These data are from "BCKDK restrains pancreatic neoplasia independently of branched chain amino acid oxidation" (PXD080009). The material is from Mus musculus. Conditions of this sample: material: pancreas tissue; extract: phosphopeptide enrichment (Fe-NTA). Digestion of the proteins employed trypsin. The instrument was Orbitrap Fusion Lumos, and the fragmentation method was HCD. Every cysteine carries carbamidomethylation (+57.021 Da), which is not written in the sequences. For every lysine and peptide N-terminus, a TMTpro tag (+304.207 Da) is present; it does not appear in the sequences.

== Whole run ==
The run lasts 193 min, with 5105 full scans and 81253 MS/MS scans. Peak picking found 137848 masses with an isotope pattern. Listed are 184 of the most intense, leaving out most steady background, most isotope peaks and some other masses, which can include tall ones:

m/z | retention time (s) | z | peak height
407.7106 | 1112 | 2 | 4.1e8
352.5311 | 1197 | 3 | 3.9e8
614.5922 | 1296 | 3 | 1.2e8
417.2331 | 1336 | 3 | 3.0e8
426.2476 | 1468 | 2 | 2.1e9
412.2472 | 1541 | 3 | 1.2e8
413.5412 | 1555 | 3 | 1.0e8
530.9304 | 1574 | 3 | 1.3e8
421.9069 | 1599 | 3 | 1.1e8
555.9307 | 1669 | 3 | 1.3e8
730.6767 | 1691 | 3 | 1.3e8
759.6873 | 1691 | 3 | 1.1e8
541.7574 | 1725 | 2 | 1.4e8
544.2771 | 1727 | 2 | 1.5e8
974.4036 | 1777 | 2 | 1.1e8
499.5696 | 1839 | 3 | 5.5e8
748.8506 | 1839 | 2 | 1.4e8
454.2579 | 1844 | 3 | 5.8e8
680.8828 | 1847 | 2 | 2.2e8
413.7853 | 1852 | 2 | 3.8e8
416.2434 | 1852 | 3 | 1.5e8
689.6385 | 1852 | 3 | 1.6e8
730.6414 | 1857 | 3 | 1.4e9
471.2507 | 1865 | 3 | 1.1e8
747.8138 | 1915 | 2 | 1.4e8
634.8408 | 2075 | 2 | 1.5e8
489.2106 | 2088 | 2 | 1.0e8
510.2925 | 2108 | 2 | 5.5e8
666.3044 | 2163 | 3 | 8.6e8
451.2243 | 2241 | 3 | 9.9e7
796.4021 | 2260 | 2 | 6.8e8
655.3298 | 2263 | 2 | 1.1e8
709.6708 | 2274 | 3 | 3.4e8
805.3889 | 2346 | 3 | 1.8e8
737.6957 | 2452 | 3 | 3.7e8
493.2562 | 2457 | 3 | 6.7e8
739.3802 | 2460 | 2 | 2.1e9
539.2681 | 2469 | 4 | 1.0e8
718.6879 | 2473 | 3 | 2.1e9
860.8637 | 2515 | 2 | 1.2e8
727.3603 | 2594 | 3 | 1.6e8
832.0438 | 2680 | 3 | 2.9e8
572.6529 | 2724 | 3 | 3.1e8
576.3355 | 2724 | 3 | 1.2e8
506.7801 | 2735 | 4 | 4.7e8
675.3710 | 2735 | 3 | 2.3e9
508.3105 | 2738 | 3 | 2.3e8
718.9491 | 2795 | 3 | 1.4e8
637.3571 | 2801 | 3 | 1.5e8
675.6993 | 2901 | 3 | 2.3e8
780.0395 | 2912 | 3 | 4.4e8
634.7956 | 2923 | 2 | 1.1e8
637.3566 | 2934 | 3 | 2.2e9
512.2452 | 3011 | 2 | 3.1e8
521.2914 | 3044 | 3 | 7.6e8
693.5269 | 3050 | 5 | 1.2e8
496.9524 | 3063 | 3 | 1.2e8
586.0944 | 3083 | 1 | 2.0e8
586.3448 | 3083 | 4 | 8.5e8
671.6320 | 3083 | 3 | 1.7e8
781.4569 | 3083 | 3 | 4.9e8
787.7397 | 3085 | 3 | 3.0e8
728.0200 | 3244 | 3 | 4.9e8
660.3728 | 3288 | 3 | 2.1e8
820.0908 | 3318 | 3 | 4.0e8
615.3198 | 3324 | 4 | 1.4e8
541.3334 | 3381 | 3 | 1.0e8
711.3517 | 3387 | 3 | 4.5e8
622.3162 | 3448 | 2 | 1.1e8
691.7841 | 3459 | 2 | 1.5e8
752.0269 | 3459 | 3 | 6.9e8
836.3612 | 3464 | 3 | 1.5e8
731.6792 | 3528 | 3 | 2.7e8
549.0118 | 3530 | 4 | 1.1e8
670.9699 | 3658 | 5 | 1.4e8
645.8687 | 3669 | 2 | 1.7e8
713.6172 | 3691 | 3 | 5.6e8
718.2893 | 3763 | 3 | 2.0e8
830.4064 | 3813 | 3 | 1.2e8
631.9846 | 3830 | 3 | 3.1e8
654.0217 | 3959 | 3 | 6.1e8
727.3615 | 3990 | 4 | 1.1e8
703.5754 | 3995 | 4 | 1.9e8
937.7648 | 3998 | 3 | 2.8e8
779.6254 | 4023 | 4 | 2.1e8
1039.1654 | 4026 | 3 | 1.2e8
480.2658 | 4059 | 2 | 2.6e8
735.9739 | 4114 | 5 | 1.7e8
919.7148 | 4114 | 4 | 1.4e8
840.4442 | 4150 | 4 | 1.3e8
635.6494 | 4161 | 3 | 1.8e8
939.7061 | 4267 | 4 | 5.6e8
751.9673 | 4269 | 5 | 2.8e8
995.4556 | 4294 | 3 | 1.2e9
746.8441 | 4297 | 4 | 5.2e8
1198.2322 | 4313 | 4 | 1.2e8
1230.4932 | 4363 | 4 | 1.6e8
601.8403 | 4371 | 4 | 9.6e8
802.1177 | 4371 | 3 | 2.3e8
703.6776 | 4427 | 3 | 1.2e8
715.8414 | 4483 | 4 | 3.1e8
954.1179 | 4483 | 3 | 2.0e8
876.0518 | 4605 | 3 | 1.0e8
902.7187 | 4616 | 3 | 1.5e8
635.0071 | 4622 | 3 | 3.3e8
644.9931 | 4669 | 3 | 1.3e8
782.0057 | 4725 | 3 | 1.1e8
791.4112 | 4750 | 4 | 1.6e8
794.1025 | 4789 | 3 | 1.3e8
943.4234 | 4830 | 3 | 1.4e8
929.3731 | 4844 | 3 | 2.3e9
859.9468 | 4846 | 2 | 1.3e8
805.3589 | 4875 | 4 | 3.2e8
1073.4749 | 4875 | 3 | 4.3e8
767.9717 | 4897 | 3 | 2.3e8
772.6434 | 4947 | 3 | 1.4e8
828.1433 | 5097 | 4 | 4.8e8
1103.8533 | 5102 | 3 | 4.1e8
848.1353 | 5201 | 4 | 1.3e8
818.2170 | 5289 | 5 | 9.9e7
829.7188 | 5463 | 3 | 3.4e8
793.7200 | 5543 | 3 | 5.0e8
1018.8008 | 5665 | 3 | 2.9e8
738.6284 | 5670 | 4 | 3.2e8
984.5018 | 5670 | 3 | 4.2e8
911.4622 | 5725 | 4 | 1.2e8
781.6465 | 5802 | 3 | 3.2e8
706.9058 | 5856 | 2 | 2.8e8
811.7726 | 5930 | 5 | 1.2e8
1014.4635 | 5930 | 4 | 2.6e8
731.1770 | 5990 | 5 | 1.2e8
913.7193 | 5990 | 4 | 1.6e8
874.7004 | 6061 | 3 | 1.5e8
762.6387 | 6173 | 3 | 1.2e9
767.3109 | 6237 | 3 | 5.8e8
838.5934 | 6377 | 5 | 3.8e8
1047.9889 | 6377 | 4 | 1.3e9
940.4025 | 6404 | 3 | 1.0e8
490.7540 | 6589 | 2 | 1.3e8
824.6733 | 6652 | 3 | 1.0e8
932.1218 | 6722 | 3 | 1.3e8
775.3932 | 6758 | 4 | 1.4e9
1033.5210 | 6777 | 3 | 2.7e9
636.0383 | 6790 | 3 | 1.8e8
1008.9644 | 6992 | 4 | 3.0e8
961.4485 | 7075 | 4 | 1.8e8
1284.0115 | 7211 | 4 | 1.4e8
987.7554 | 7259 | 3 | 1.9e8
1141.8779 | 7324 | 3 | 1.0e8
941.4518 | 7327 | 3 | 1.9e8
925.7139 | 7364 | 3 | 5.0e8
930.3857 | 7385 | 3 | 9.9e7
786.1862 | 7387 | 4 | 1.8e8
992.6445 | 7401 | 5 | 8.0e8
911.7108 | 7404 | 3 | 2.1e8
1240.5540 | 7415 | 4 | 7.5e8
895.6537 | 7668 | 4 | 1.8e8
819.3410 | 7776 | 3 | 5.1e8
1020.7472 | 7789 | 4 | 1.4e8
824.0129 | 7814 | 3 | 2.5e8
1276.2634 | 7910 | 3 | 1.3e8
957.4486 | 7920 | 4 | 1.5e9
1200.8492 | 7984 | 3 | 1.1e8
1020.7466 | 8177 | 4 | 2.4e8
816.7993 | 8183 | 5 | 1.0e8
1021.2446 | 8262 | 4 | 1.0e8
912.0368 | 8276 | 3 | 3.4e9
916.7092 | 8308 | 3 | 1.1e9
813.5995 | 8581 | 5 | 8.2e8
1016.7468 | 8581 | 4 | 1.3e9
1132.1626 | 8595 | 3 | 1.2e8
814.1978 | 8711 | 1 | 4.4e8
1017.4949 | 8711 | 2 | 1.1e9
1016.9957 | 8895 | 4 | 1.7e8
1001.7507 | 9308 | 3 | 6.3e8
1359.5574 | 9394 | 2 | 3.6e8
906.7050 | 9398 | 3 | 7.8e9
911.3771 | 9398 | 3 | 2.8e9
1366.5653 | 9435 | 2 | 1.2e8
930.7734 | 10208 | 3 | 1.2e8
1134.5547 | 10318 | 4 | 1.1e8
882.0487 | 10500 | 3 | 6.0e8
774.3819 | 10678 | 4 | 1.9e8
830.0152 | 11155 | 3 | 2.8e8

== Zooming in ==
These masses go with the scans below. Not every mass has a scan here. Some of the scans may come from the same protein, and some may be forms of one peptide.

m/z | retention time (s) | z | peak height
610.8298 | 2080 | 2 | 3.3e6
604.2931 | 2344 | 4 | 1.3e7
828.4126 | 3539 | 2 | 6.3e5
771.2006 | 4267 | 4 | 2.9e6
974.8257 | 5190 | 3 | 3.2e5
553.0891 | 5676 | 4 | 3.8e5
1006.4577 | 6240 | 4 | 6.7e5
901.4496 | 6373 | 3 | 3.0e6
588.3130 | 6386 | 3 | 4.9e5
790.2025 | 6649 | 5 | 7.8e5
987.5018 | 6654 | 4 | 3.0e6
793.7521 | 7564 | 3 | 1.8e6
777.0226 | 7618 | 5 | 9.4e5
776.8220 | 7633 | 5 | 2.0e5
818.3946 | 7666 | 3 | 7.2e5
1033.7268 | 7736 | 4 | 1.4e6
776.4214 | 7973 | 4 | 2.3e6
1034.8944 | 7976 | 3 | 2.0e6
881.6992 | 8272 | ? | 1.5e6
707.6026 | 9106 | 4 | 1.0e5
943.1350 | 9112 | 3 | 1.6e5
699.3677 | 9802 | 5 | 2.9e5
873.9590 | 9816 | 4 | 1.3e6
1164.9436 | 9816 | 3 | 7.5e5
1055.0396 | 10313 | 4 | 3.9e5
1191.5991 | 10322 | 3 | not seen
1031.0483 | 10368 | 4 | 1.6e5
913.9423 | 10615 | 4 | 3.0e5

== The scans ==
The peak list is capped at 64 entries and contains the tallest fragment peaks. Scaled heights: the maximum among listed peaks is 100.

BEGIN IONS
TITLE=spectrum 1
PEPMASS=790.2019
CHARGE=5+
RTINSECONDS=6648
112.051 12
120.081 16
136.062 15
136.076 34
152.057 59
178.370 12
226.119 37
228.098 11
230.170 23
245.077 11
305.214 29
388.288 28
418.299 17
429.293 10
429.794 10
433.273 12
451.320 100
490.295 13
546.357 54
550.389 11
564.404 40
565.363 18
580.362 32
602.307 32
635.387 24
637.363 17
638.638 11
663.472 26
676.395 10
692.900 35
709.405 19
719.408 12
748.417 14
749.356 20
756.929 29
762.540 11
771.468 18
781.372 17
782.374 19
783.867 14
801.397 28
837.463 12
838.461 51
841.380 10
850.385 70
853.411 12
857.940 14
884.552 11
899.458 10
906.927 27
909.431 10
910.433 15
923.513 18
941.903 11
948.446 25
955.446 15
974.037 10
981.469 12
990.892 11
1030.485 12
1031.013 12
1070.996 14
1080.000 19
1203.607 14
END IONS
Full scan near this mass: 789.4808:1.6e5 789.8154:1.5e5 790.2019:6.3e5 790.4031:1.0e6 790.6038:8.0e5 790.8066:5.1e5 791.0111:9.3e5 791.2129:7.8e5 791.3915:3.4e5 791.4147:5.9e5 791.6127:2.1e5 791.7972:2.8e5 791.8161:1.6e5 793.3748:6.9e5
Explained peaks: immonium F (120.08) | immonium Y (136.08) | whole tag (305.21) | b1 (433.27) | y1 (451.32) | b2 (490.30) | y2 (580.36) | b8-H3PO4++ (602.31) | y5++ (635.39) | b3 (637.36) | int. QDK (676.40) | y6++ (692.90) | y3 (709.41) | y7-NH3++ (748.42) | b10++ (749.36) | y7++ (756.93) | b11-H2O++ (783.87) | b12-H3PO4++ (801.40) | y4 (837.46) | y8++ (838.46) | b12-H2O++ (841.38) | b12++ (850.39) | b13-H3PO4++ (857.94) | b13++ (906.93) | y10++ (923.51) | b14-H2O++ (948.45) | y11++ (974.04) | b17-H3PO4++ (1031.01) | b17-H2O++ (1071.00) | b17++ (1080.00) | b8-H3PO4 (1203.61)
Leading candidate: QGFPDRES[Phospho]PVSDLTSTGLYQDKQEEK
Posterior probability: 99%

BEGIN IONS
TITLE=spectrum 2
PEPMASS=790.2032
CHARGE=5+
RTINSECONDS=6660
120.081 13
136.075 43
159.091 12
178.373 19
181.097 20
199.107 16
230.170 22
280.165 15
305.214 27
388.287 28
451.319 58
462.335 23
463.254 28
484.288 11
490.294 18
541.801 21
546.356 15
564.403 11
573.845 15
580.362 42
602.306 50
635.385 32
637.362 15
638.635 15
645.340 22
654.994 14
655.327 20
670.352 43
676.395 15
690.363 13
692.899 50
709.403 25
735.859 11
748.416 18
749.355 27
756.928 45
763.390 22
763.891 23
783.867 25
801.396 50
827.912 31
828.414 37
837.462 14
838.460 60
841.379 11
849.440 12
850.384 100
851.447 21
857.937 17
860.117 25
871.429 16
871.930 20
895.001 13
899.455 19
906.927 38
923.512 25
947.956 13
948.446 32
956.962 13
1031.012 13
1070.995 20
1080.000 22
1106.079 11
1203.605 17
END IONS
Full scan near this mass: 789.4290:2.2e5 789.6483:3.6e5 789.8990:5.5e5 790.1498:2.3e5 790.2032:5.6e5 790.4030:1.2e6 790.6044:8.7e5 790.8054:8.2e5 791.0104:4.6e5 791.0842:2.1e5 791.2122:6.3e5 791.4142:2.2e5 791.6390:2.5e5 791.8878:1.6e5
Same precursor as scan 1 and at about the same time. Recurring here: scan 1's y2, y3, y4, y5++, y6++, y7++, y8++ and y10++.
Explained peaks: immonium F (120.08) | immonium Y (136.08) | whole tag (305.21) | y1 (451.32) | b2 (490.29) | y2 (580.36) | b8-H3PO4++ (602.31) | y5++ (635.39) | b3 (637.36) | int. QDK (676.40) | y6++ (692.90) | y3 (709.40) | y7-NH3++ (748.42) | b10++ (749.36) | y7++ (756.93) | b11-H2O++ (783.87) | b12-H3PO4++ (801.40) | y4 (837.46) | y8++ (838.46) | b12-H2O++ (841.38) | b5 (849.44) | b12++ (850.38) | b13-H3PO4++ (857.94) | y9++ (895.00) | b13++ (906.93) | y10++ (923.51) | b14-H2O++ (948.45) | b17-H3PO4++ (1031.01) | b17-H2O++ (1071.00) | b17++ (1080.00) | b8-H3PO4 (1203.61)
Leading candidate: QGFPDRES[Phospho]PVSDLTSTGLYQDKQEEK
Posterior probability: 98%

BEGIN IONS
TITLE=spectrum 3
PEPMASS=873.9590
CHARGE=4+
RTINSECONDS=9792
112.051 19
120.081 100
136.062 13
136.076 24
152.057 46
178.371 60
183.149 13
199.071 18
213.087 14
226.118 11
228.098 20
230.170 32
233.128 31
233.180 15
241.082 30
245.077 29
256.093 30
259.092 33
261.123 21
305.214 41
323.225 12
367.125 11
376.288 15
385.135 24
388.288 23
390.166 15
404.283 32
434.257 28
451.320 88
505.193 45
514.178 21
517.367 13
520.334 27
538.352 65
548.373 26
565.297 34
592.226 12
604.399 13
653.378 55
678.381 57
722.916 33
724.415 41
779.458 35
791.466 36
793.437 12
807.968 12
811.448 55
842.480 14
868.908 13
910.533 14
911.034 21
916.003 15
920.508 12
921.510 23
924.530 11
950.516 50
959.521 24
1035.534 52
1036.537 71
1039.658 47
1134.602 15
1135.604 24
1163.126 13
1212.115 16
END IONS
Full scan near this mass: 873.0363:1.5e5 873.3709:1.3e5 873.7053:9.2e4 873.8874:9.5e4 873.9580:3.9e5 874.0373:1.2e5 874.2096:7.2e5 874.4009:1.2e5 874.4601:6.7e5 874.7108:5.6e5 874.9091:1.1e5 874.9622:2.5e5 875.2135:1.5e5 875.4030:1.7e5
Explained peaks: immonium F (120.08) | immonium Y (136.08) | int. PY-CO (233.13) | int. ED (245.08) | int. PY (261.12) | whole tag (305.21) | a1 (376.29) | int. PYE (390.17) | b1 (404.28) | y1 (451.32) | int. PYED (505.19) | b2 (517.37) | y2 (538.35) | b3 (604.40) | y3 (653.38) | b10++ (722.92) | y4 (724.42) | b11++ (779.46) | y5-H2O (793.44) | b12++ (807.97) | y5 (811.45) | b13-H2O++ (842.48) | b15-H3PO4++ (910.53) | b15-H3PO4++ isotope (911.03) | b14++ (916.00) | y6 (924.53) | b15-H2O++ (950.52) | b15++ (959.52) | b7-H3PO4 (1039.66)
Leading candidate: VLSPLRS[Phospho]PPLLGSESPYEDFLSADSK
Posterior probability: 85%
Alternative assignments: VLS[Phospho]PLRSPPLLGSESPYEDFLSADSK, probability 10%

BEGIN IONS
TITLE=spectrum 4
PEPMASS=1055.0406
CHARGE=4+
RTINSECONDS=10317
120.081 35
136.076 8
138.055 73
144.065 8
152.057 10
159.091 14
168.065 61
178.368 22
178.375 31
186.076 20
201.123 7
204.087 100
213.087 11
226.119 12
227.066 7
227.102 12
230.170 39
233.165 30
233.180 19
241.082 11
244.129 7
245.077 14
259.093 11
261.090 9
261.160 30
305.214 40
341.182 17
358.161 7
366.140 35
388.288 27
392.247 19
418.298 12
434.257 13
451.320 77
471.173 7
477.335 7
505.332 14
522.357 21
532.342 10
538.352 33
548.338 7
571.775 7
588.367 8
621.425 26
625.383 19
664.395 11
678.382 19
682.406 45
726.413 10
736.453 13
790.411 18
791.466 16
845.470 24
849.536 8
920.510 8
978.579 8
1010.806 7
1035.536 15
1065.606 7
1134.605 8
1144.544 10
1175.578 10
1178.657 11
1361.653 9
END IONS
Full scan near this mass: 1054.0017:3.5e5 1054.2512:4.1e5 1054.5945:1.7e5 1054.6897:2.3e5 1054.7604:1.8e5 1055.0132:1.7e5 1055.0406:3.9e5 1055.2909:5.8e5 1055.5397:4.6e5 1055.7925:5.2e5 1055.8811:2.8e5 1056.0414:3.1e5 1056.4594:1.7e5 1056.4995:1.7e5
Explained peaks: immonium F (120.08) | whole tag (305.21) | b1 (392.25) | y1 (451.32) | a2 (477.34) | b2 (505.33) | y2 (522.36) | b3-CH4SO (588.37) | y3 (621.43) | y4 (736.45) | y5 (849.54) | y6 (978.58) | y8 (1178.66)
Leading candidate: SLM[Oxidation]S[Phospho]S[Phospho]PEDLTKDFEELKAEEIDVAK
Posterior probability: 75%
Alternative assignments: SLM[Oxidation]SS[Phospho]PEDLT[Phospho]KDFEELKAEEIDVAK, probability 10%

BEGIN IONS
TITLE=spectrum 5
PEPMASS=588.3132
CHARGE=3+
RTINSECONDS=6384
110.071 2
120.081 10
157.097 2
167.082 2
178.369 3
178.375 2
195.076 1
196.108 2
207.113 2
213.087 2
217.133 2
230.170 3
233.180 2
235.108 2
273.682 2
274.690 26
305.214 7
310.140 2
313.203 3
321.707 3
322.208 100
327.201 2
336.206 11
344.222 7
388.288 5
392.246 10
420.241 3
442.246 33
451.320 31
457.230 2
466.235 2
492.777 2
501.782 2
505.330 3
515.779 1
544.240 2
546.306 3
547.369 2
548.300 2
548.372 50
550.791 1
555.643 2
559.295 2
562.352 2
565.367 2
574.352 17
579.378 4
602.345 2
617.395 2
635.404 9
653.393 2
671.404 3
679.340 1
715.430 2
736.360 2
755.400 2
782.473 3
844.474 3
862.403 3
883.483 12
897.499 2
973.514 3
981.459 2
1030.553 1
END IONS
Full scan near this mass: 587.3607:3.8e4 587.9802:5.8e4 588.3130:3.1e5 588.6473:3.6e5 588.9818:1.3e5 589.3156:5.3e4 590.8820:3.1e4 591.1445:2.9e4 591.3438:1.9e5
Explained peaks: immonium F (120.08) | int. FS-CO (207.11) | int. PD (213.09) | int. FS (235.11) | y2++ (274.69) | whole tag (305.21) | int. PPD (310.14) | b1 (392.25) | y1 (451.32) | b2 (505.33) | int. PPDFS (544.24) | y7++ (546.31) | y2 (548.37) | b3-H3PO4 (574.35) | y3-H2O (617.40) | y3 (635.40) | b4-H3PO4 (671.40) | y4 (782.47) | b6-H3PO4 (883.48) | y5 (897.50) | b6 (981.46) | b7-H3PO4 (1030.55)
Leading candidate: SIS[Phospho]PPDFSPK
Posterior probability: 99%

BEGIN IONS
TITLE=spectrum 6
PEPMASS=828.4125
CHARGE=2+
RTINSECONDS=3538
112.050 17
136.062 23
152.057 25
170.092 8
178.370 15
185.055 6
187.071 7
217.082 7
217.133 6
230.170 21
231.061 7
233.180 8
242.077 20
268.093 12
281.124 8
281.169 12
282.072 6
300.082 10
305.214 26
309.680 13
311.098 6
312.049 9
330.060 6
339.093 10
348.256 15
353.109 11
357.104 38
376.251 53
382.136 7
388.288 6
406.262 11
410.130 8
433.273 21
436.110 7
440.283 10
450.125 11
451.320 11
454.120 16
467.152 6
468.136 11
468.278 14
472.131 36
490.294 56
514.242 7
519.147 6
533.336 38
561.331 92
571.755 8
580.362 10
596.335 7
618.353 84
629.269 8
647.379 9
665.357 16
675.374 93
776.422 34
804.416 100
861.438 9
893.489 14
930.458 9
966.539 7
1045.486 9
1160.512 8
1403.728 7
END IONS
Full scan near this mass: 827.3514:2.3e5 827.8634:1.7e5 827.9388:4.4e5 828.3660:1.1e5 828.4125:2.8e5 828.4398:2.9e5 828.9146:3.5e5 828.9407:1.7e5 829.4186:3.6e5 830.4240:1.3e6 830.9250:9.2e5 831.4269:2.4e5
Explained peaks: whole tag (305.21) | a1 (440.28) | y1 (451.32) | b1 (468.28) | y2 (580.36) | b2 (596.34) | b3-H3PO4 (665.36) | y5 (893.49)
Leading candidate: YQS[Phospho]PTDEK
Posterior probability: 75%

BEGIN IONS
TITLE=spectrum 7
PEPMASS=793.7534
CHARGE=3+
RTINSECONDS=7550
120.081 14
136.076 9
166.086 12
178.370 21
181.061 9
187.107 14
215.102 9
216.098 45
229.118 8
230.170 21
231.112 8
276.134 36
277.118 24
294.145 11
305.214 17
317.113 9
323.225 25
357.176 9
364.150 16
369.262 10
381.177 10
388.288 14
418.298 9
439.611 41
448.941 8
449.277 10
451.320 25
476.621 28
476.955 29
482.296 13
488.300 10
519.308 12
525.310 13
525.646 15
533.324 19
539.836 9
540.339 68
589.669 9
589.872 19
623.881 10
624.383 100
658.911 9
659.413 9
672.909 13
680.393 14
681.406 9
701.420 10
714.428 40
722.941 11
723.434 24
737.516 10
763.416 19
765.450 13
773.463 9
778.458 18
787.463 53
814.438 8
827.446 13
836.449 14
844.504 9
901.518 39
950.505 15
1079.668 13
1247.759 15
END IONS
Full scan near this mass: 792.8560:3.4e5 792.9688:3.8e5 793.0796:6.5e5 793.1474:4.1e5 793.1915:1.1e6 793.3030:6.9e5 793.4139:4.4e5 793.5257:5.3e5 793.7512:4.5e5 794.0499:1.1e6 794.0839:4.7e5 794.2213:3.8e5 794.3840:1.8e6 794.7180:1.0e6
Explained peaks: immonium F (120.08) | y1 (166.09) | int. VS (187.11) | int. DV (215.10) | int. SQ (216.10) | int. ID (229.12) | y2-H2O (276.13) | y2-NH3 (277.12) | y2 (294.15) | whole tag (305.21) | int. QID (357.18) | y3-NH3 (364.15) | b1++ (369.26) | y3 (381.18) | b5++ (540.34) | b6++ (589.87) | b7-H3PO4++ (624.38) | b8-H3PO4++ (672.91) | b9-H3PO4++ (723.43) | b1 (737.52) | b9-H2O++ (763.42) | b10-H3PO4++ (787.46) | b10-H2O++ (827.45) | b10++ (836.45) | b12-H3PO4++ (901.52) | b12++ (950.51) | b5 (1079.67) | b7-H3PO4 (1247.76)
Leading candidate: KLGGDVS[Phospho]PTQIDVSQF
Posterior probability: 99%

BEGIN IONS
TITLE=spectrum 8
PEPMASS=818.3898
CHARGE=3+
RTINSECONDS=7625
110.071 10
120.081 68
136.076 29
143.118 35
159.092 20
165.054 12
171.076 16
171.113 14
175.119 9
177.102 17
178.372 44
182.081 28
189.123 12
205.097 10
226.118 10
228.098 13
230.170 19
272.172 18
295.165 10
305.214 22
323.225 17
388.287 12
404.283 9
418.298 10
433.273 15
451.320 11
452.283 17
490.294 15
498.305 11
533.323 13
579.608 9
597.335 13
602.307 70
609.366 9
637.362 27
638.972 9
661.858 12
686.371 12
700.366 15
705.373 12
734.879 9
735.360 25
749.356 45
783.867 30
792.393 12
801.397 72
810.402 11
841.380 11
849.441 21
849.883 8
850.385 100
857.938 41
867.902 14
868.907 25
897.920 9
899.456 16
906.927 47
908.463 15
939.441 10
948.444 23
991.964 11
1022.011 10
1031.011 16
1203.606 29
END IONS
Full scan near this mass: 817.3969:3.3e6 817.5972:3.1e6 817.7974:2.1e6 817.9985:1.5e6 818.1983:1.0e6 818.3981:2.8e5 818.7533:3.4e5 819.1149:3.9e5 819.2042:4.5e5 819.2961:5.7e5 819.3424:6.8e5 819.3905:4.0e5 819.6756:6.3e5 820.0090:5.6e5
Against scan 1, the neutral mass is about 1493.83 Da lighter. Shared peaks include scan 1's b1, b2, b3, b10++, b12++ and b13++.
Explained peaks: immonium F (120.08) | immonium Y (136.08) | int. GL-CO (143.12) | int. GL (171.11) | int. GF-CO (177.10) | y1 (182.08) | int. GF (205.10) | y2 (295.17) | whole tag (305.21) | b1 (433.27) | b2 (490.29) | b8-H3PO4++ (602.31) | a3 (609.37) | b3 (637.36) | b10-H3PO4++ (700.37) | b10++ (749.36) | b11-H2O++ (783.87) | b12-H3PO4++ (801.40) | b12-H2O++ (841.38) | b5 (849.44) | b12++ (850.39) | b13-H3PO4++ (857.94) | b13-H2O++ (897.92) | b13++ (906.93) | b14-H3PO4++ (908.46) | b14-H2O++ (948.44) | b15-H2O++ (991.96) | b17-H3PO4++ (1031.01) | b8-H3PO4 (1203.61)
Leading candidate: QGFPDRES[Phospho]PVSDLTSTGLY
Posterior probability: 99%

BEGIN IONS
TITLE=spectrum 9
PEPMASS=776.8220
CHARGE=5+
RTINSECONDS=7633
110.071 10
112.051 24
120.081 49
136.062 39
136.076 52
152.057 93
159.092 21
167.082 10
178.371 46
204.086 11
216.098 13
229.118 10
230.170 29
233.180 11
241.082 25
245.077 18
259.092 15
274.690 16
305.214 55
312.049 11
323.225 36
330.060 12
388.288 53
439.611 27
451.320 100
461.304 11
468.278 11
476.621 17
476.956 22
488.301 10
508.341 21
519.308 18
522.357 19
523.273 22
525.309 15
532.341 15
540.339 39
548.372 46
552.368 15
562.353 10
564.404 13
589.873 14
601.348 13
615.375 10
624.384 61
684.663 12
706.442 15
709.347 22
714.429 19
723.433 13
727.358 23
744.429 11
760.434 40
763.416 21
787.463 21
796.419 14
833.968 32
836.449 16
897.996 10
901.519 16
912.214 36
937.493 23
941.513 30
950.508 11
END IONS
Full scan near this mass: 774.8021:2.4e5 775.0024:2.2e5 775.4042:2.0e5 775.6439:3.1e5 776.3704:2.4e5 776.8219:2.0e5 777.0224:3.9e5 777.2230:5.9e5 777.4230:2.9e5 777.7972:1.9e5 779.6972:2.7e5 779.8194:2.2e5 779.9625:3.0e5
Compared with scan 7, the neutral mass is about 1500.84 Da heavier. Shared peaks include that scan's b5++, b6++, b10++ and b12++.
Explained peaks: immonium F (120.08) | whole tag (305.21) | y1 (451.32) | b5++ (540.34) | y2 (552.37) | b6++ (589.87) | b7-H3PO4++ (624.38) | b9-H3PO4++ (723.43) | y8++ (760.43) | b9-H2O++ (763.42) | b10-H3PO4++ (787.46) | y9++ (833.97) | b10++ (836.45) | y10++ (898.00) | b12-H3PO4++ (901.52) | y11++ (941.51) | b12++ (950.51)
Leading candidate: KLGGDVS[Phospho]PTQIDVSQFGSFKEDTK
Posterior probability: 99%

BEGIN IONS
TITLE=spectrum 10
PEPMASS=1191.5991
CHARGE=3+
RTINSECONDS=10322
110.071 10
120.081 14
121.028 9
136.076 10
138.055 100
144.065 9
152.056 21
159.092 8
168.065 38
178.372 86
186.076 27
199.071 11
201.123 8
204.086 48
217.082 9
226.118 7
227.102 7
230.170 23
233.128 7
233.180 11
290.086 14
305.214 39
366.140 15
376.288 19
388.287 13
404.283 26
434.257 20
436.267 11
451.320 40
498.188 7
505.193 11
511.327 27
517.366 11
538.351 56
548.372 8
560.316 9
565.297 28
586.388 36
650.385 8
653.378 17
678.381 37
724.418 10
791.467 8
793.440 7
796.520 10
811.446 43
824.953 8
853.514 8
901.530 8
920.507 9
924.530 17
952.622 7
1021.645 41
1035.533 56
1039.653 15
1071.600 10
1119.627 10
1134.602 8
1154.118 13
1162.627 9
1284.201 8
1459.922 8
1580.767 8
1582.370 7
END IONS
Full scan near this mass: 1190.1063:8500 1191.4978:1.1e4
Against scan 3, the neutral mass is about 79.97 Da heavier. Shared peaks include scan 3's b1, b2, y1, y2, y3, y4, y5 and y6.
Explained peaks: immonium F (120.08) | immonium Y (136.08) | whole tag (305.21) | a1 (376.29) | b1 (404.28) | y1 (451.32) | int. PYED (505.19) | b2 (517.37) | y2 (538.35) | b7-H2O++ (560.32) | b3-H3PO4 (586.39) | y3 (653.38) | y4 (724.42) | y5-H2O (793.44) | b5-H3PO4 (796.52) | y5 (811.45) | y6 (924.53) | b6-H3PO4 (952.62) | b7-H3PO4 (1039.65) | y7 (1071.60) | b7-H2O (1119.63) | b11-H3PO4 (1459.92)
Leading candidate: VLS[Phospho]PLRSPPLLGSES[Phospho]PYEDFLSADSK
Posterior probability: 55%
Alternative assignments: VLS[Phospho]PLRS[Phospho]PPLLGSESPYEDFLSADSK, probability 20%; VLS[Phospho]PLRSPPLLGS[Phospho]ESPYEDFLSADSK, probability 10%; VLS[Phospho]PLRSPPLLGSESPY[Phospho]EDFLSADSK, probability 5%

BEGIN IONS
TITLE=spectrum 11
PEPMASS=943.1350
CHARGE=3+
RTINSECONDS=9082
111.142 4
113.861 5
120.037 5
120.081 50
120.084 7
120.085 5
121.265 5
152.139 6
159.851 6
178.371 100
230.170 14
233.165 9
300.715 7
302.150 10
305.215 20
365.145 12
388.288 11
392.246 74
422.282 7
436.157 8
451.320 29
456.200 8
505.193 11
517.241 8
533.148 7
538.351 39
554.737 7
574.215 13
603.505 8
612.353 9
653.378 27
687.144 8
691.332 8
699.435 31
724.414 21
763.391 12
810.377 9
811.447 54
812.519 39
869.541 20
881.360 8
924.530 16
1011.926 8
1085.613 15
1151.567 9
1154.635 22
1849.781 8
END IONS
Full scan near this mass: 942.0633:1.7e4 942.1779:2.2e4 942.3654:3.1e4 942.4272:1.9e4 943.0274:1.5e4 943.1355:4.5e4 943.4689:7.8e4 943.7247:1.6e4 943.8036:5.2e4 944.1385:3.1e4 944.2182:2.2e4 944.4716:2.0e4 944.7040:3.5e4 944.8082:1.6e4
Against scan 3, the neutral mass is about 665.42 Da lighter. Recurring here: that scan's y1, y2, y3, y4, y5 and y6.
Explained peaks: immonium F (120.08) | whole tag (305.22) | b1 (392.25) | y1 (451.32) | int. PYED (505.19) | y2 (538.35) | y3 (653.38) | b4 (699.44) | y4 (724.41) | y5 (811.45) | b5 (812.52) | b6 (869.54) | y6 (924.53) | b8 (1085.61) | b9-H3PO4 (1154.64)
Leading candidate: SPPLLGSES[Phospho]PYEDFLSADSK
Posterior probability: 90%

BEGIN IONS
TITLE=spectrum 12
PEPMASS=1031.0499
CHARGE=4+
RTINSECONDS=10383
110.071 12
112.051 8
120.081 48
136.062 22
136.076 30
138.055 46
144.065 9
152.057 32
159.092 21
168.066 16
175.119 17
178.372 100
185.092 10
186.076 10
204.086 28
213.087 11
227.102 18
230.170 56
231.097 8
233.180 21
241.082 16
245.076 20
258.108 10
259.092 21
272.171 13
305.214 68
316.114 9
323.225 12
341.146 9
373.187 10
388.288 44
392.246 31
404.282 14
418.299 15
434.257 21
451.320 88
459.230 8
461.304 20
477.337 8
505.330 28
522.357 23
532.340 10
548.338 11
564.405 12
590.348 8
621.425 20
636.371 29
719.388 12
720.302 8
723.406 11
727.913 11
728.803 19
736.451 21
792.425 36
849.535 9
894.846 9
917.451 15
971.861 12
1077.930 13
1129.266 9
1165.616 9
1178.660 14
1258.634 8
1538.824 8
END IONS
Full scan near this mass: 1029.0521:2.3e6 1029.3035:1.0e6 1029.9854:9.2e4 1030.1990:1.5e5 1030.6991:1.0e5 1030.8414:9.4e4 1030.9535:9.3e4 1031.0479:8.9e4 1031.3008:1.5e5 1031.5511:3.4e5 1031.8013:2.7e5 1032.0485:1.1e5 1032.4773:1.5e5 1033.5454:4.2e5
Explained peaks: immonium F (120.08) | whole tag (305.21) | b1 (392.25) | y1 (451.32) | a2 (477.34) | b2 (505.33) | y2 (522.36) | y3 (621.43) | b3 (636.37) | b4 (723.41) | y4 (736.45) | b5-H3PO4 (792.43) | y5 (849.54) | y20+++ (1077.93) | y8 (1178.66)
Leading candidate: SLMSS[Phospho]PEDLTKDFEELKAEEIDVAK
Posterior probability: 85%

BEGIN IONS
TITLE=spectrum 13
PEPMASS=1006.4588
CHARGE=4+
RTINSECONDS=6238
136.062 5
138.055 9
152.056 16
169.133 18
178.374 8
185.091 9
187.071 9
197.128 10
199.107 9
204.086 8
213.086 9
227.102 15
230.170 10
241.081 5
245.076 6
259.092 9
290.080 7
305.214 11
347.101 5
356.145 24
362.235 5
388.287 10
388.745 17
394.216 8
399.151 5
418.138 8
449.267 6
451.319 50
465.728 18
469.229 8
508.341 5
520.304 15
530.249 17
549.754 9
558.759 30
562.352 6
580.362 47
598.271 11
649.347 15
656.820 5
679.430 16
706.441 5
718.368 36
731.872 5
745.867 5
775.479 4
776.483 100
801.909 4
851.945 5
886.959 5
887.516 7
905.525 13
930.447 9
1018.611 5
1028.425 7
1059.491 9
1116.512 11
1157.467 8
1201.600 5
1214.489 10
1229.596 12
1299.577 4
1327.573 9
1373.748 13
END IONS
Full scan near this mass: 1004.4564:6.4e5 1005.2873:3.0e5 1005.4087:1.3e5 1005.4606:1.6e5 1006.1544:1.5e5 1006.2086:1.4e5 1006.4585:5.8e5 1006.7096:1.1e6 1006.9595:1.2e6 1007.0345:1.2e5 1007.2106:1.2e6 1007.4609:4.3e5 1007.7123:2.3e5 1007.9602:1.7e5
Explained peaks: int. PV-CO (169.13) | int. PD-CO (185.09) | int. EG (187.07) | int. PV (197.13) | int. TP (199.11) | int. PD (213.09) | int. PE (227.10) | int. EE-H2O (241.08) | int. DE (245.08) | int. EE (259.09) | int. EC (290.08) | whole tag (305.21) | int. GEC (347.10) | int. PEE (356.15) | b1 (362.24) | y4++ (388.75) | int. PDEG (399.15) | int. CEQ (418.14) | b2 (449.27) | y1 (451.32) | int. PEEL (469.23) | b3 (520.30) | y2-H2O (562.35) | y2 (580.36) | int. PEELE (598.27) | b4 (649.35) | y3 (679.43) | b5-H3PO4 (718.37) | y4 (776.48) | y5-H2O (887.52) | y5 (905.53) | b7-H3PO4 (930.45) | y6 (1018.61) | b7 (1028.43) | b8-H3PO4 (1059.49) | b9-H3PO4 (1116.51) | b8 (1157.47) | b9 (1214.49) | b10-H3PO4 (1229.60) | a10 (1299.58) | b10 (1327.57) | y9 (1373.75)
Leading candidate: GSAES[Phospho]PDEGITTTEGEGECEQTPEELEPVEK
Posterior probability: 99%

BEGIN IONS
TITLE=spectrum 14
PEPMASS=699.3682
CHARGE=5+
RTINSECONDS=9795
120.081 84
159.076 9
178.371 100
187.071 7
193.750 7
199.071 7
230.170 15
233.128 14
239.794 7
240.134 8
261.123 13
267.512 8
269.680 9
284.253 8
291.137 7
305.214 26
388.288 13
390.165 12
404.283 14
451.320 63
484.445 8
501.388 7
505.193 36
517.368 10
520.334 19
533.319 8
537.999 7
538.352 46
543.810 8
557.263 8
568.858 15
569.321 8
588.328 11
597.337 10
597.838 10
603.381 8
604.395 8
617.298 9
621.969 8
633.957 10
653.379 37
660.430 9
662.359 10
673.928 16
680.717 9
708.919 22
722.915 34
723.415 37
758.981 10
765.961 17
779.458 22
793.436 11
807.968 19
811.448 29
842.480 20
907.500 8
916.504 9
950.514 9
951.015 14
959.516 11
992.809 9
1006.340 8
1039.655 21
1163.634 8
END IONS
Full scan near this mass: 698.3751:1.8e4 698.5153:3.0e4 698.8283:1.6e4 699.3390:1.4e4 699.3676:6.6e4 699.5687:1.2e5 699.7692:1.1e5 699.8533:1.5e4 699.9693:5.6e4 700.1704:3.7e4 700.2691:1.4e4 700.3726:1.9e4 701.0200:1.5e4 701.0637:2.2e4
The same neutral mass as scan 3, in a different charge state and at about the same time. Recurring here: scan 3's b10++, b11++, b12++, b15++, y1, y2, y3 and y5.
Explained peaks: immonium F (120.08) | int. SA (159.08) | int. AD (187.07) | int. PY-CO (233.13) | int. PY (261.12) | y2++ (269.68) | whole tag (305.21) | int. PYE (390.17) | b1 (404.28) | y1 (451.32) | int. PYED (505.19) | b2 (517.37) | y2 (538.35) | b8-H3PO4++ (568.86) | b7++ (569.32) | b3 (604.40) | y3 (653.38) | b10-H3PO4++ (673.93) | b10++ (722.92) | b10++ isotope (723.42) | b12-H3PO4++ (758.98) | b11++ (779.46) | y5-H2O (793.44) | b12++ (807.97) | y5 (811.45) | b13-H2O++ (842.48) | y6-NH3 (907.50) | b15-H2O++ (950.51) | b15-NH3++ (951.02) | b15++ (959.52) | b7-H3PO4 (1039.66)
Leading candidate: VLSPLRS[Phospho]PPLLGSESPYEDFLSADSK
Posterior probability: 75%
Alternative assignments: VLS[Phospho]PLRSPPLLGSESPYEDFLSADSK, probability 25%

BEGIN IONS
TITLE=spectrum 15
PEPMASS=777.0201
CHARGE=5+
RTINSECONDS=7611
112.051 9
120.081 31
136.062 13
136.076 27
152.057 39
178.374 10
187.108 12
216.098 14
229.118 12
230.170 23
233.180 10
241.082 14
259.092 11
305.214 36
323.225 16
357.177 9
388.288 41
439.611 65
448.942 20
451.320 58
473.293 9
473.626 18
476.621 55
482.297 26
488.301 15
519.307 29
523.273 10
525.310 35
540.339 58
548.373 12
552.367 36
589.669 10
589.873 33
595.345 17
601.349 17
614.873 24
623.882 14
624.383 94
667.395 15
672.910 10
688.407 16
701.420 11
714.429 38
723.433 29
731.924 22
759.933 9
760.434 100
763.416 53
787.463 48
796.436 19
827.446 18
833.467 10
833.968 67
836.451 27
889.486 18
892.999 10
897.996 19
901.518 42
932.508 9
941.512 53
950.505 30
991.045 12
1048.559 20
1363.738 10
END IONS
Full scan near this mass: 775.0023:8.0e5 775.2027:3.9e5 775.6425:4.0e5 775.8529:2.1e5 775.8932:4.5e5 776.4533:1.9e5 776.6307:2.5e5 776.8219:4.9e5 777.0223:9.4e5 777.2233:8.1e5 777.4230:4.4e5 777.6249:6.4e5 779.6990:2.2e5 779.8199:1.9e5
Explained peaks: immonium F (120.08) | int. VS (187.11) | int. SQ (216.10) | int. ID (229.12) | whole tag (305.21) | int. QID (357.18) | y1 (451.32) | b5++ (540.34) | y2 (552.37) | b6++ (589.87) | y5++ (614.87) | b7-H3PO4++ (624.38) | y3 (667.40) | b8-H3PO4++ (672.91) | y6++ (688.41) | b9-H3PO4++ (723.43) | y7++ (731.92) | y8++ (760.43) | b9-H2O++ (763.42) | b10-H3PO4++ (787.46) | y4 (796.44) | b10-H2O++ (827.45) | y9++ (833.97) | b10++ (836.45) | y10-NH3++ (889.49) | b11++ (893.00) | y10++ (898.00) | b12-H3PO4++ (901.52) | y11-H2O++ (932.51) | y11++ (941.51) | b12++ (950.51) | y12++ (991.05) | y13++ (1048.56)
Leading candidate: KLGGDVS[Phospho]PTQIDVSQFGSFKEDTK isolated at M+1
Posterior probability: 99%

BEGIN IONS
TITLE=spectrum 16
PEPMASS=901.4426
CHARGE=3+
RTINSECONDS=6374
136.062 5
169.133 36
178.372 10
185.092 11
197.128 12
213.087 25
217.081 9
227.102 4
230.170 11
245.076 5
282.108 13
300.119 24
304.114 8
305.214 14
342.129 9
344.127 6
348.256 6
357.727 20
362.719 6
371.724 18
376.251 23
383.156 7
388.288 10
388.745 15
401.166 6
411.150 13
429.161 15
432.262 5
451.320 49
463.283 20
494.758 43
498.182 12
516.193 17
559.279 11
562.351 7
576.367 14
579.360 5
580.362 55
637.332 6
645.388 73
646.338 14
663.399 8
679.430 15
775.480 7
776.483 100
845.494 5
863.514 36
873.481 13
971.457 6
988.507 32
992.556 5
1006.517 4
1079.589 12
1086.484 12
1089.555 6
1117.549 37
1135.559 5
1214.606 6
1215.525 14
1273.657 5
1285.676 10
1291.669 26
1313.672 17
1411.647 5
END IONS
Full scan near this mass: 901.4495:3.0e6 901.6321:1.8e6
Explained peaks: int. PV-CO (169.13) | int. SP (185.09) | int. PV (197.13) | int. PD (213.09) | int. SE (217.08) | int. EP (227.10) | int. DE (245.08) | int. PDS-H2O (282.11) | int. PDS (300.12) | int. SES (304.11) | whole tag (305.21) | int. DEP (342.13) | int. PMD (344.13) | a1 (348.26) | b1 (376.25) | y4++ (388.75) | int. SESP (401.17) | int. PDSE (429.16) | y5++ (432.26) | y1 (451.32) | b2 (463.28) | int. PDSES (516.19) | y2-H2O (562.35) | b3 (576.37) | y2 (580.36) | y9-H2O++ (637.33) | b4-H3PO4 (645.39) | y9++ (646.34) | y3 (679.43) | y4 (776.48) | y5 (863.51) | b6-H3PO4 (873.48) | b6 (971.46) | b7-H3PO4 (988.51) | y6 (992.56) | y7 (1079.59) | b7 (1086.48) | b8-H3PO4 (1117.55) | b9-H3PO4 (1214.61) | b8 (1215.53) | y9-H2O (1273.66) | y9 (1291.67) | b10-H3PO4 (1313.67) | b10 (1411.65)
Leading candidate: ASLS[Phospho]PMDEPVPDSESPVEK
Posterior probability: 99%

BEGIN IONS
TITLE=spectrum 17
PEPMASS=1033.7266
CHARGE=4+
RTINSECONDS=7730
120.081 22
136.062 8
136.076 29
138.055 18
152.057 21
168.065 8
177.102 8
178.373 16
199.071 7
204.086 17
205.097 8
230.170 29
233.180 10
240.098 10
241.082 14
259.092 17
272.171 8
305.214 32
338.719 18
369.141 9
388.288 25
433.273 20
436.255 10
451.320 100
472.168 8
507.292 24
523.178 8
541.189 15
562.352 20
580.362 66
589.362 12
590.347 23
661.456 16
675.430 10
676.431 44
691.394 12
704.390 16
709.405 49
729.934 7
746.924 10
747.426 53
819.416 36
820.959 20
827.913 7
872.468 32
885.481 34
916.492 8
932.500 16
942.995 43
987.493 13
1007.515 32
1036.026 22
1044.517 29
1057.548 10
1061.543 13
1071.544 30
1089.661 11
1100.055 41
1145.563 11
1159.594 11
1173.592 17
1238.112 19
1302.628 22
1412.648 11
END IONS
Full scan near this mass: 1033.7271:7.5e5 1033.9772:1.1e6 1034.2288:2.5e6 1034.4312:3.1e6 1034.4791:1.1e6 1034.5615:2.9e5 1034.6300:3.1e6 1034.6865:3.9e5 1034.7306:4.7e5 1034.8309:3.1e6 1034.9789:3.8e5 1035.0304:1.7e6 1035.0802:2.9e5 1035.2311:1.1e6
Explained peaks: immonium F (120.08) | immonium Y (136.08) | int. GF-CO (177.10) | int. GF (205.10) | int. EE-H2O (241.08) | int. EE (259.09) | whole tag (305.21) | b1 (433.27) | y1 (451.32) | y2-H2O (562.35) | y2 (580.36) | b3 (589.36) | y3-H2O (691.39) | b4 (704.39) | y3 (709.41) | b8++ (747.43) | b5 (819.42) | b9++ (820.96) | y4 (872.47) | b10++ (885.48) | b6 (932.50) | b11++ (943.00) | y5 (987.49) | b12++ (1007.52) | b13++ (1036.03) | y6 (1044.52) | b7 (1061.54) | b14++ (1071.54) | b15++ (1100.06) | y7 (1145.56) | b16++ (1173.59) | b17++ (1238.11) | b18++ (1302.63)
Leading candidate: QGVDDIEKFEDEGAGFEESS[Phospho]ETGDYEEK
Posterior probability: 50%
Alternative assignments: QGVDDIEKFEDEGAGFEES[Phospho]SETGDYEEK, probability 50%

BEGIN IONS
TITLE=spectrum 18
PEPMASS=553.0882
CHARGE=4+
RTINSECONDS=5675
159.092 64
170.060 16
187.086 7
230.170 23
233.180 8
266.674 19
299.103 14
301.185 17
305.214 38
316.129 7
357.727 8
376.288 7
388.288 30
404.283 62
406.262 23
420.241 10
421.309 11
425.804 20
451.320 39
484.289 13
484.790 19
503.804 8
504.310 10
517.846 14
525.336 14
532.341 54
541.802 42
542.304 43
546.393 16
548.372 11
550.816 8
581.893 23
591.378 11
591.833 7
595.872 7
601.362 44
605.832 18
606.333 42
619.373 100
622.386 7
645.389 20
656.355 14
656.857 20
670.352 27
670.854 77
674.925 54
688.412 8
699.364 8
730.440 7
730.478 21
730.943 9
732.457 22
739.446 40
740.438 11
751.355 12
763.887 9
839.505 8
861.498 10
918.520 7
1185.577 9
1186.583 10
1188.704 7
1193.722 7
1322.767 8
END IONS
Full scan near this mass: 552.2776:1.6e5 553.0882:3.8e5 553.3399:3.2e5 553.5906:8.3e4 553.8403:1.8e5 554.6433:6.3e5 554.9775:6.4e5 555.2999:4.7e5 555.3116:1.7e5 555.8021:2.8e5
Explained peaks: whole tag (305.21) | a1 (376.29) | b1 (404.28) | y1 (451.32) | b2 (532.34) | y2 (548.37) | y5++ (581.89) | a3 (591.38) | b3-H2O (601.36) | b3 (619.37) | y7++ (674.93) | y8-H2O++ (730.44) | y4 (730.48) | y8-H2O++ isotope (730.94) | b4 (732.46) | y8++ (739.45) | b8++ (740.44) | y10++ (839.51) | b5 (861.50) | b6 (918.52)
Leading candidate: VQSLEGEKLS[Dehydrated]PK
Posterior probability: 90%

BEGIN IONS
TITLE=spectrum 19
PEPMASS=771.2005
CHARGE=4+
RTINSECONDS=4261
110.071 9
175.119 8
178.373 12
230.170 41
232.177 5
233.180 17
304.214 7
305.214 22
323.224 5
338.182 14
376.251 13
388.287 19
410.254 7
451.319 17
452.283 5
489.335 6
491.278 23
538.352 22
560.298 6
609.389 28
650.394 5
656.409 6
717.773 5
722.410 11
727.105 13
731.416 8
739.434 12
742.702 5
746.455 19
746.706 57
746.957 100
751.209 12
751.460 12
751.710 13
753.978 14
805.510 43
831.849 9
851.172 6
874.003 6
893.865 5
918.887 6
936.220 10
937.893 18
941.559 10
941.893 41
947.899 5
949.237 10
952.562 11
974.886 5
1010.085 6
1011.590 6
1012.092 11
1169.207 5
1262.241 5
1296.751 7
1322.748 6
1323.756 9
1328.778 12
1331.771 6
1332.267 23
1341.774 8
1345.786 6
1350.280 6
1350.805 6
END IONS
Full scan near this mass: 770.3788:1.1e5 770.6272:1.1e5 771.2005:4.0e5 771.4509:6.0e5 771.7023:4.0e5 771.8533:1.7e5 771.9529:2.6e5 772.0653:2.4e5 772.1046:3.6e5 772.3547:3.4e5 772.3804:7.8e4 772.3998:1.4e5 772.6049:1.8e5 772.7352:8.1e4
Explained peaks: whole tag (305.21) | b1 (376.25) | y1 (451.32) | b2 (491.28) | y2 (538.35) | b3-H3PO4 (560.30) | y3 (609.39) | b8-H3PO4++ (739.43) | parent-H3PO4++++ (746.71) | parent-H3PO4++++ isotope (746.96) | y9++ (753.98) | y5 (805.51) | b11-H3PO4++ (874.00)
Leading candidate: ADS[Phospho]RESLKPATKPVASK
Posterior probability: 80%
Alternative assignments: ADSRES[Phospho]LKPATKPVASK, probability 15%

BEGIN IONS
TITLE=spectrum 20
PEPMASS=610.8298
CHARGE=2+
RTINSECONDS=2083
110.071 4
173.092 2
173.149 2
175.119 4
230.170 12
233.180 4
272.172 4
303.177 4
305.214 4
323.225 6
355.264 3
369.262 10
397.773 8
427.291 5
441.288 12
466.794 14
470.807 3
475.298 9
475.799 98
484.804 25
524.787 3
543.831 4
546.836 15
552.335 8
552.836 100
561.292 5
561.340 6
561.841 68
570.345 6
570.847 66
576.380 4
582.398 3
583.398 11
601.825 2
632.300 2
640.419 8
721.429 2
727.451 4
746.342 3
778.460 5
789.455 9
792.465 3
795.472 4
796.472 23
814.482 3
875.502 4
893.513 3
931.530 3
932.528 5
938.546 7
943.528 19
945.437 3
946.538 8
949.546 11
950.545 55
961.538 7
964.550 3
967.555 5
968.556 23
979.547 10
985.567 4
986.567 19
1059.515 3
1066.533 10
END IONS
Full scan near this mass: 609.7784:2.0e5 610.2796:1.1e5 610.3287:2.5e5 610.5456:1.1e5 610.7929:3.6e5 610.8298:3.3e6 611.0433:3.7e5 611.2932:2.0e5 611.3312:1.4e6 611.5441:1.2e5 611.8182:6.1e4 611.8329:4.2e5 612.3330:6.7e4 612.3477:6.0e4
Explained peaks: none made
Leading candidate: no confident match

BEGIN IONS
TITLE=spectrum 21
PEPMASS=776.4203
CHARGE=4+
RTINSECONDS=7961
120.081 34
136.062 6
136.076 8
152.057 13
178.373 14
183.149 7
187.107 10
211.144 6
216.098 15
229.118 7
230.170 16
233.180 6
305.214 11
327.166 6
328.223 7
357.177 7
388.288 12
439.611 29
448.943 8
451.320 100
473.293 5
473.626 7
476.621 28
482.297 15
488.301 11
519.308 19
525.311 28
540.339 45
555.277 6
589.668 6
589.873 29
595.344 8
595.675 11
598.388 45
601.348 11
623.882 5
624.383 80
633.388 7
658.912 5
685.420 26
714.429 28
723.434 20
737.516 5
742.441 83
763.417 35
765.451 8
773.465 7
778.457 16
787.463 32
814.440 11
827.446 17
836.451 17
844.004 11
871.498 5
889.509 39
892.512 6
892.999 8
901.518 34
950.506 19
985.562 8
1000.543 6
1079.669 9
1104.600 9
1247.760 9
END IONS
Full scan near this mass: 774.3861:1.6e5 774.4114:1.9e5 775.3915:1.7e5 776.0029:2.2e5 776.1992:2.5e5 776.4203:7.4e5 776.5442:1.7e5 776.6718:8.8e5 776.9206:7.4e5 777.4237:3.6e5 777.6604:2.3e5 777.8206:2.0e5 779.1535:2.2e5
Compared with scan 7, the neutral mass is about 723.41 Da heavier. The peaks in common include that scan's b1, b5, b5++, b6++, b10++ and b12++. Shifted by that mass: that scan's y1 to 889.51 (y5 here), y3 to 1104.60 (y7 here).
Explained peaks: immonium F (120.08) | int. VS (187.11) | int. SQ (216.10) | int. ID (229.12) | whole tag (305.21) | int. PTQ (327.17) | int. QID (357.18) | y1 (451.32) | b5++ (540.34) | int. PTQID (555.28) | b6++ (589.87) | y2 (598.39) | b7-H3PO4++ (624.38) | y3 (685.42) | b9-H3PO4++ (723.43) | b1 (737.52) | y4 (742.44) | b9-H2O++ (763.42) | b10-H3PO4++ (787.46) | b10-H2O++ (827.45) | b10++ (836.45) | b11-H3PO4++ (844.00) | y5-H2O (871.50) | y5 (889.51) | b11++ (893.00) | b12-H3PO4++ (901.52) | b12++ (950.51) | y6-NH3 (1000.54) | b5 (1079.67) | y7 (1104.60) | b7-H3PO4 (1247.76)
Leading candidate: KLGGDVS[Phospho]PTQIDVSQFGSFK
Posterior probability: 95%

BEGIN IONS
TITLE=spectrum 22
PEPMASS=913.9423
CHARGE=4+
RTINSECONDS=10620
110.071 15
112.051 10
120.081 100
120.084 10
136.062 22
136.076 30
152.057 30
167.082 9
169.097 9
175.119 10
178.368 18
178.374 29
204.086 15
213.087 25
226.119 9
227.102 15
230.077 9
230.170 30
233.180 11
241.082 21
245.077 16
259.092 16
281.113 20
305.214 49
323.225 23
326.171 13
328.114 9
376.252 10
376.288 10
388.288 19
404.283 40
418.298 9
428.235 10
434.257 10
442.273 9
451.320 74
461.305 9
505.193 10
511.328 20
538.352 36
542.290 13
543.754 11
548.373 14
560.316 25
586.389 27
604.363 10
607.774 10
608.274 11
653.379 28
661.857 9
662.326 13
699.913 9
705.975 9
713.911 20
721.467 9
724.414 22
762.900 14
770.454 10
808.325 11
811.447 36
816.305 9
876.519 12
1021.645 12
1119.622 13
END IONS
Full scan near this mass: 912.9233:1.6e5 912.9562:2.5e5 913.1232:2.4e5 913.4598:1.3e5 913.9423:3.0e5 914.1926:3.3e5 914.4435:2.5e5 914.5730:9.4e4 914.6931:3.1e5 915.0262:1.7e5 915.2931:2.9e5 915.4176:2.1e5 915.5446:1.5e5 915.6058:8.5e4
Against scan 3, this peptide measures about 159.93 Da heavier. The peaks in common include scan 3's b1, y1, y2, y3, y4 and y5.
Explained peaks: immonium F (120.08) | immonium Y (136.08) | int. ED (245.08) | whole tag (305.21) | a1 (376.29) | b1 (404.28) | y1 (451.32) | int. PYED (505.19) | y2 (538.35) | b7-H3PO4++ (560.32) | b3-H3PO4 (586.39) | y3 (653.38) | b10-H3PO4++ (713.91) | y4 (724.41) | b10++ (762.90) | b11-H3PO4++ (770.45) | y5 (811.45) | b7-H3PO4 (1119.62)
Leading candidate: VLS[Phospho]PLRS[Phospho]PPLLGSES[Phospho]PYEDFLSADSK
Posterior probability: 70%
Alternative assignments: VLS[Phospho]PLRS[Phospho]PPLLGS[Phospho]ESPYEDFLSADSK, probability 15%

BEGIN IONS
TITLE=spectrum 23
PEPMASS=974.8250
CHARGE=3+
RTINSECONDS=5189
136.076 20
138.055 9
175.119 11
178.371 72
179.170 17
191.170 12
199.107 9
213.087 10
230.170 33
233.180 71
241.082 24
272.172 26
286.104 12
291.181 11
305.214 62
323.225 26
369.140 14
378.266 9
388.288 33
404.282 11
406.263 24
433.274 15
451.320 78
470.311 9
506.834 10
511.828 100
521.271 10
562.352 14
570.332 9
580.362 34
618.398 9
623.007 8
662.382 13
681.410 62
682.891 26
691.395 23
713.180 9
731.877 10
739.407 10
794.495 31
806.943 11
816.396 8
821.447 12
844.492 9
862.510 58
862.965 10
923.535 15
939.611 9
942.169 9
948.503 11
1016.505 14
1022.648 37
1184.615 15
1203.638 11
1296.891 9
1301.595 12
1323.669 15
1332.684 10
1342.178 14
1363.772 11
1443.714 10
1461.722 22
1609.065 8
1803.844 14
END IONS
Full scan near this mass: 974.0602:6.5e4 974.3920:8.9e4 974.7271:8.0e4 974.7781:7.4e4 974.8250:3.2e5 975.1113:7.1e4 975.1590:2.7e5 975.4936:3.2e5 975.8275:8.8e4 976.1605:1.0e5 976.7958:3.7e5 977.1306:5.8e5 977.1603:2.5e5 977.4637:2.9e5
Explained peaks: immonium Y (136.08) | whole tag (305.21) | a1 (378.27) | b1 (406.26) | y1 (451.32) | b3++ (470.31) | b4-H3PO4++ (511.83) | y2-H2O (562.35) | y2 (580.36) | y3 (681.41) | b9-H3PO4++ (739.41) | y4 (794.50) | y5 (923.54) | b3 (939.61) | parent-H3PO4+++ (942.17) | b4-H3PO4 (1022.65) | y7 (1184.62) | b7-H3PO4 (1363.77)
Leading candidate: TTKT[Phospho]PEDGGYTCEITEK
Posterior probability: 99%

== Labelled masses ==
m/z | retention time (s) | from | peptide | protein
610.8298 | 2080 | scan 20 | no label | -
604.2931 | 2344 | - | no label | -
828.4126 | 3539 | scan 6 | YQS[Phospho]PTDEK (uncertain) | Map1b, if the peptide is right
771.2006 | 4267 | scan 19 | ADS[Phospho]RESLKPATKPVASK (site uncertain) | Map1b
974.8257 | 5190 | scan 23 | TTKT[Phospho]PEDGGYTCEITEK | a variant or close relative of Map1b
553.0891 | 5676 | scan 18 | VQSLEGEKLS[Dehydrated]PK | Map1b
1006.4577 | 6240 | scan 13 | GSAES[Phospho]PDEGITTTEGEGECEQTPEELEPVEK | Map1b
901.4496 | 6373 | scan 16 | ASLS[Phospho]PMDEPVPDSESPVEK | Map1b
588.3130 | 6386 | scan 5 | SIS[Phospho]PPDFSPK | Map1b
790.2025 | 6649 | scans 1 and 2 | QGFPDRES[Phospho]PVSDLTSTGLYQDKQEEK | Map1b
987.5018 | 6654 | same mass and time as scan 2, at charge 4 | QGFPDRES[Phospho]PVSDLTSTGLYQDKQEEK | Map1b
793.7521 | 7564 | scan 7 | KLGGDVS[Phospho]PTQIDVSQF | Map1b
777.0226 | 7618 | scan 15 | KLGGDVS[Phospho]PTQIDVSQFGSFKEDTK isolated at M+1 | Map1b
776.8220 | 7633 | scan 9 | KLGGDVS[Phospho]PTQIDVSQFGSFKEDTK | Map1b
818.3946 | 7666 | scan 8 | QGFPDRES[Phospho]PVSDLTSTGLY | Map1b
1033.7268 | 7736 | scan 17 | QGVDDIEKFEDEGAGFEESS[Phospho]ETGDYEEK (site uncertain) | Map1b
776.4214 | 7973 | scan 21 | KLGGDVS[Phospho]PTQIDVSQFGSFK | Map1b
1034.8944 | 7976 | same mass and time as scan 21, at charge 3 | KLGGDVS[Phospho]PTQIDVSQFGSFK | Map1b
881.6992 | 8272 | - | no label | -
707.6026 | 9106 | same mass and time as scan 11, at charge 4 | SPPLLGSES[Phospho]PYEDFLSADSK | Map1b
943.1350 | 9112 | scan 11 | SPPLLGSES[Phospho]PYEDFLSADSK | Map1b
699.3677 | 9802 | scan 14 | VLSPLRS[Phospho]PPLLGSESPYEDFLSADSK (site uncertain) | Map1b
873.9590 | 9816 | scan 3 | VLSPLRS[Phospho]PPLLGSESPYEDFLSADSK (site uncertain) | Map1b
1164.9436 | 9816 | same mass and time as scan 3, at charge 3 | VLSPLRS[Phospho]PPLLGSESPYEDFLSADSK (site uncertain) | Map1b
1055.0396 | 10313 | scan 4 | SLM[Oxidation]S[Phospho]S[Phospho]PEDLTKDFEELKAEEIDVAK (site uncertain) | Map1b
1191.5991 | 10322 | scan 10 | VLS[Phospho]PLRSPPLLGSES[Phospho]PYEDFLSADSK (site uncertain) | Map1b
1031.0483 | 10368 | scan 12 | SLMSS[Phospho]PEDLTKDFEELKAEEIDVAK | Map1b
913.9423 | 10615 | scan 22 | VLS[Phospho]PLRS[Phospho]PPLLGSES[Phospho]PYEDFLSADSK (site uncertain) | Map1b

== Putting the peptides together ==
- Scans 1, 2, 3, 4, 5, 7, 8, 9, 10, 11, 12, 13, 14, 15, 16, 17, 18, 19, 21, 22 and 23: 15 peptides of Microtubule-associated protein 1B (Map1b, P14873) or of its close relatives. Scan 6 may belong here too.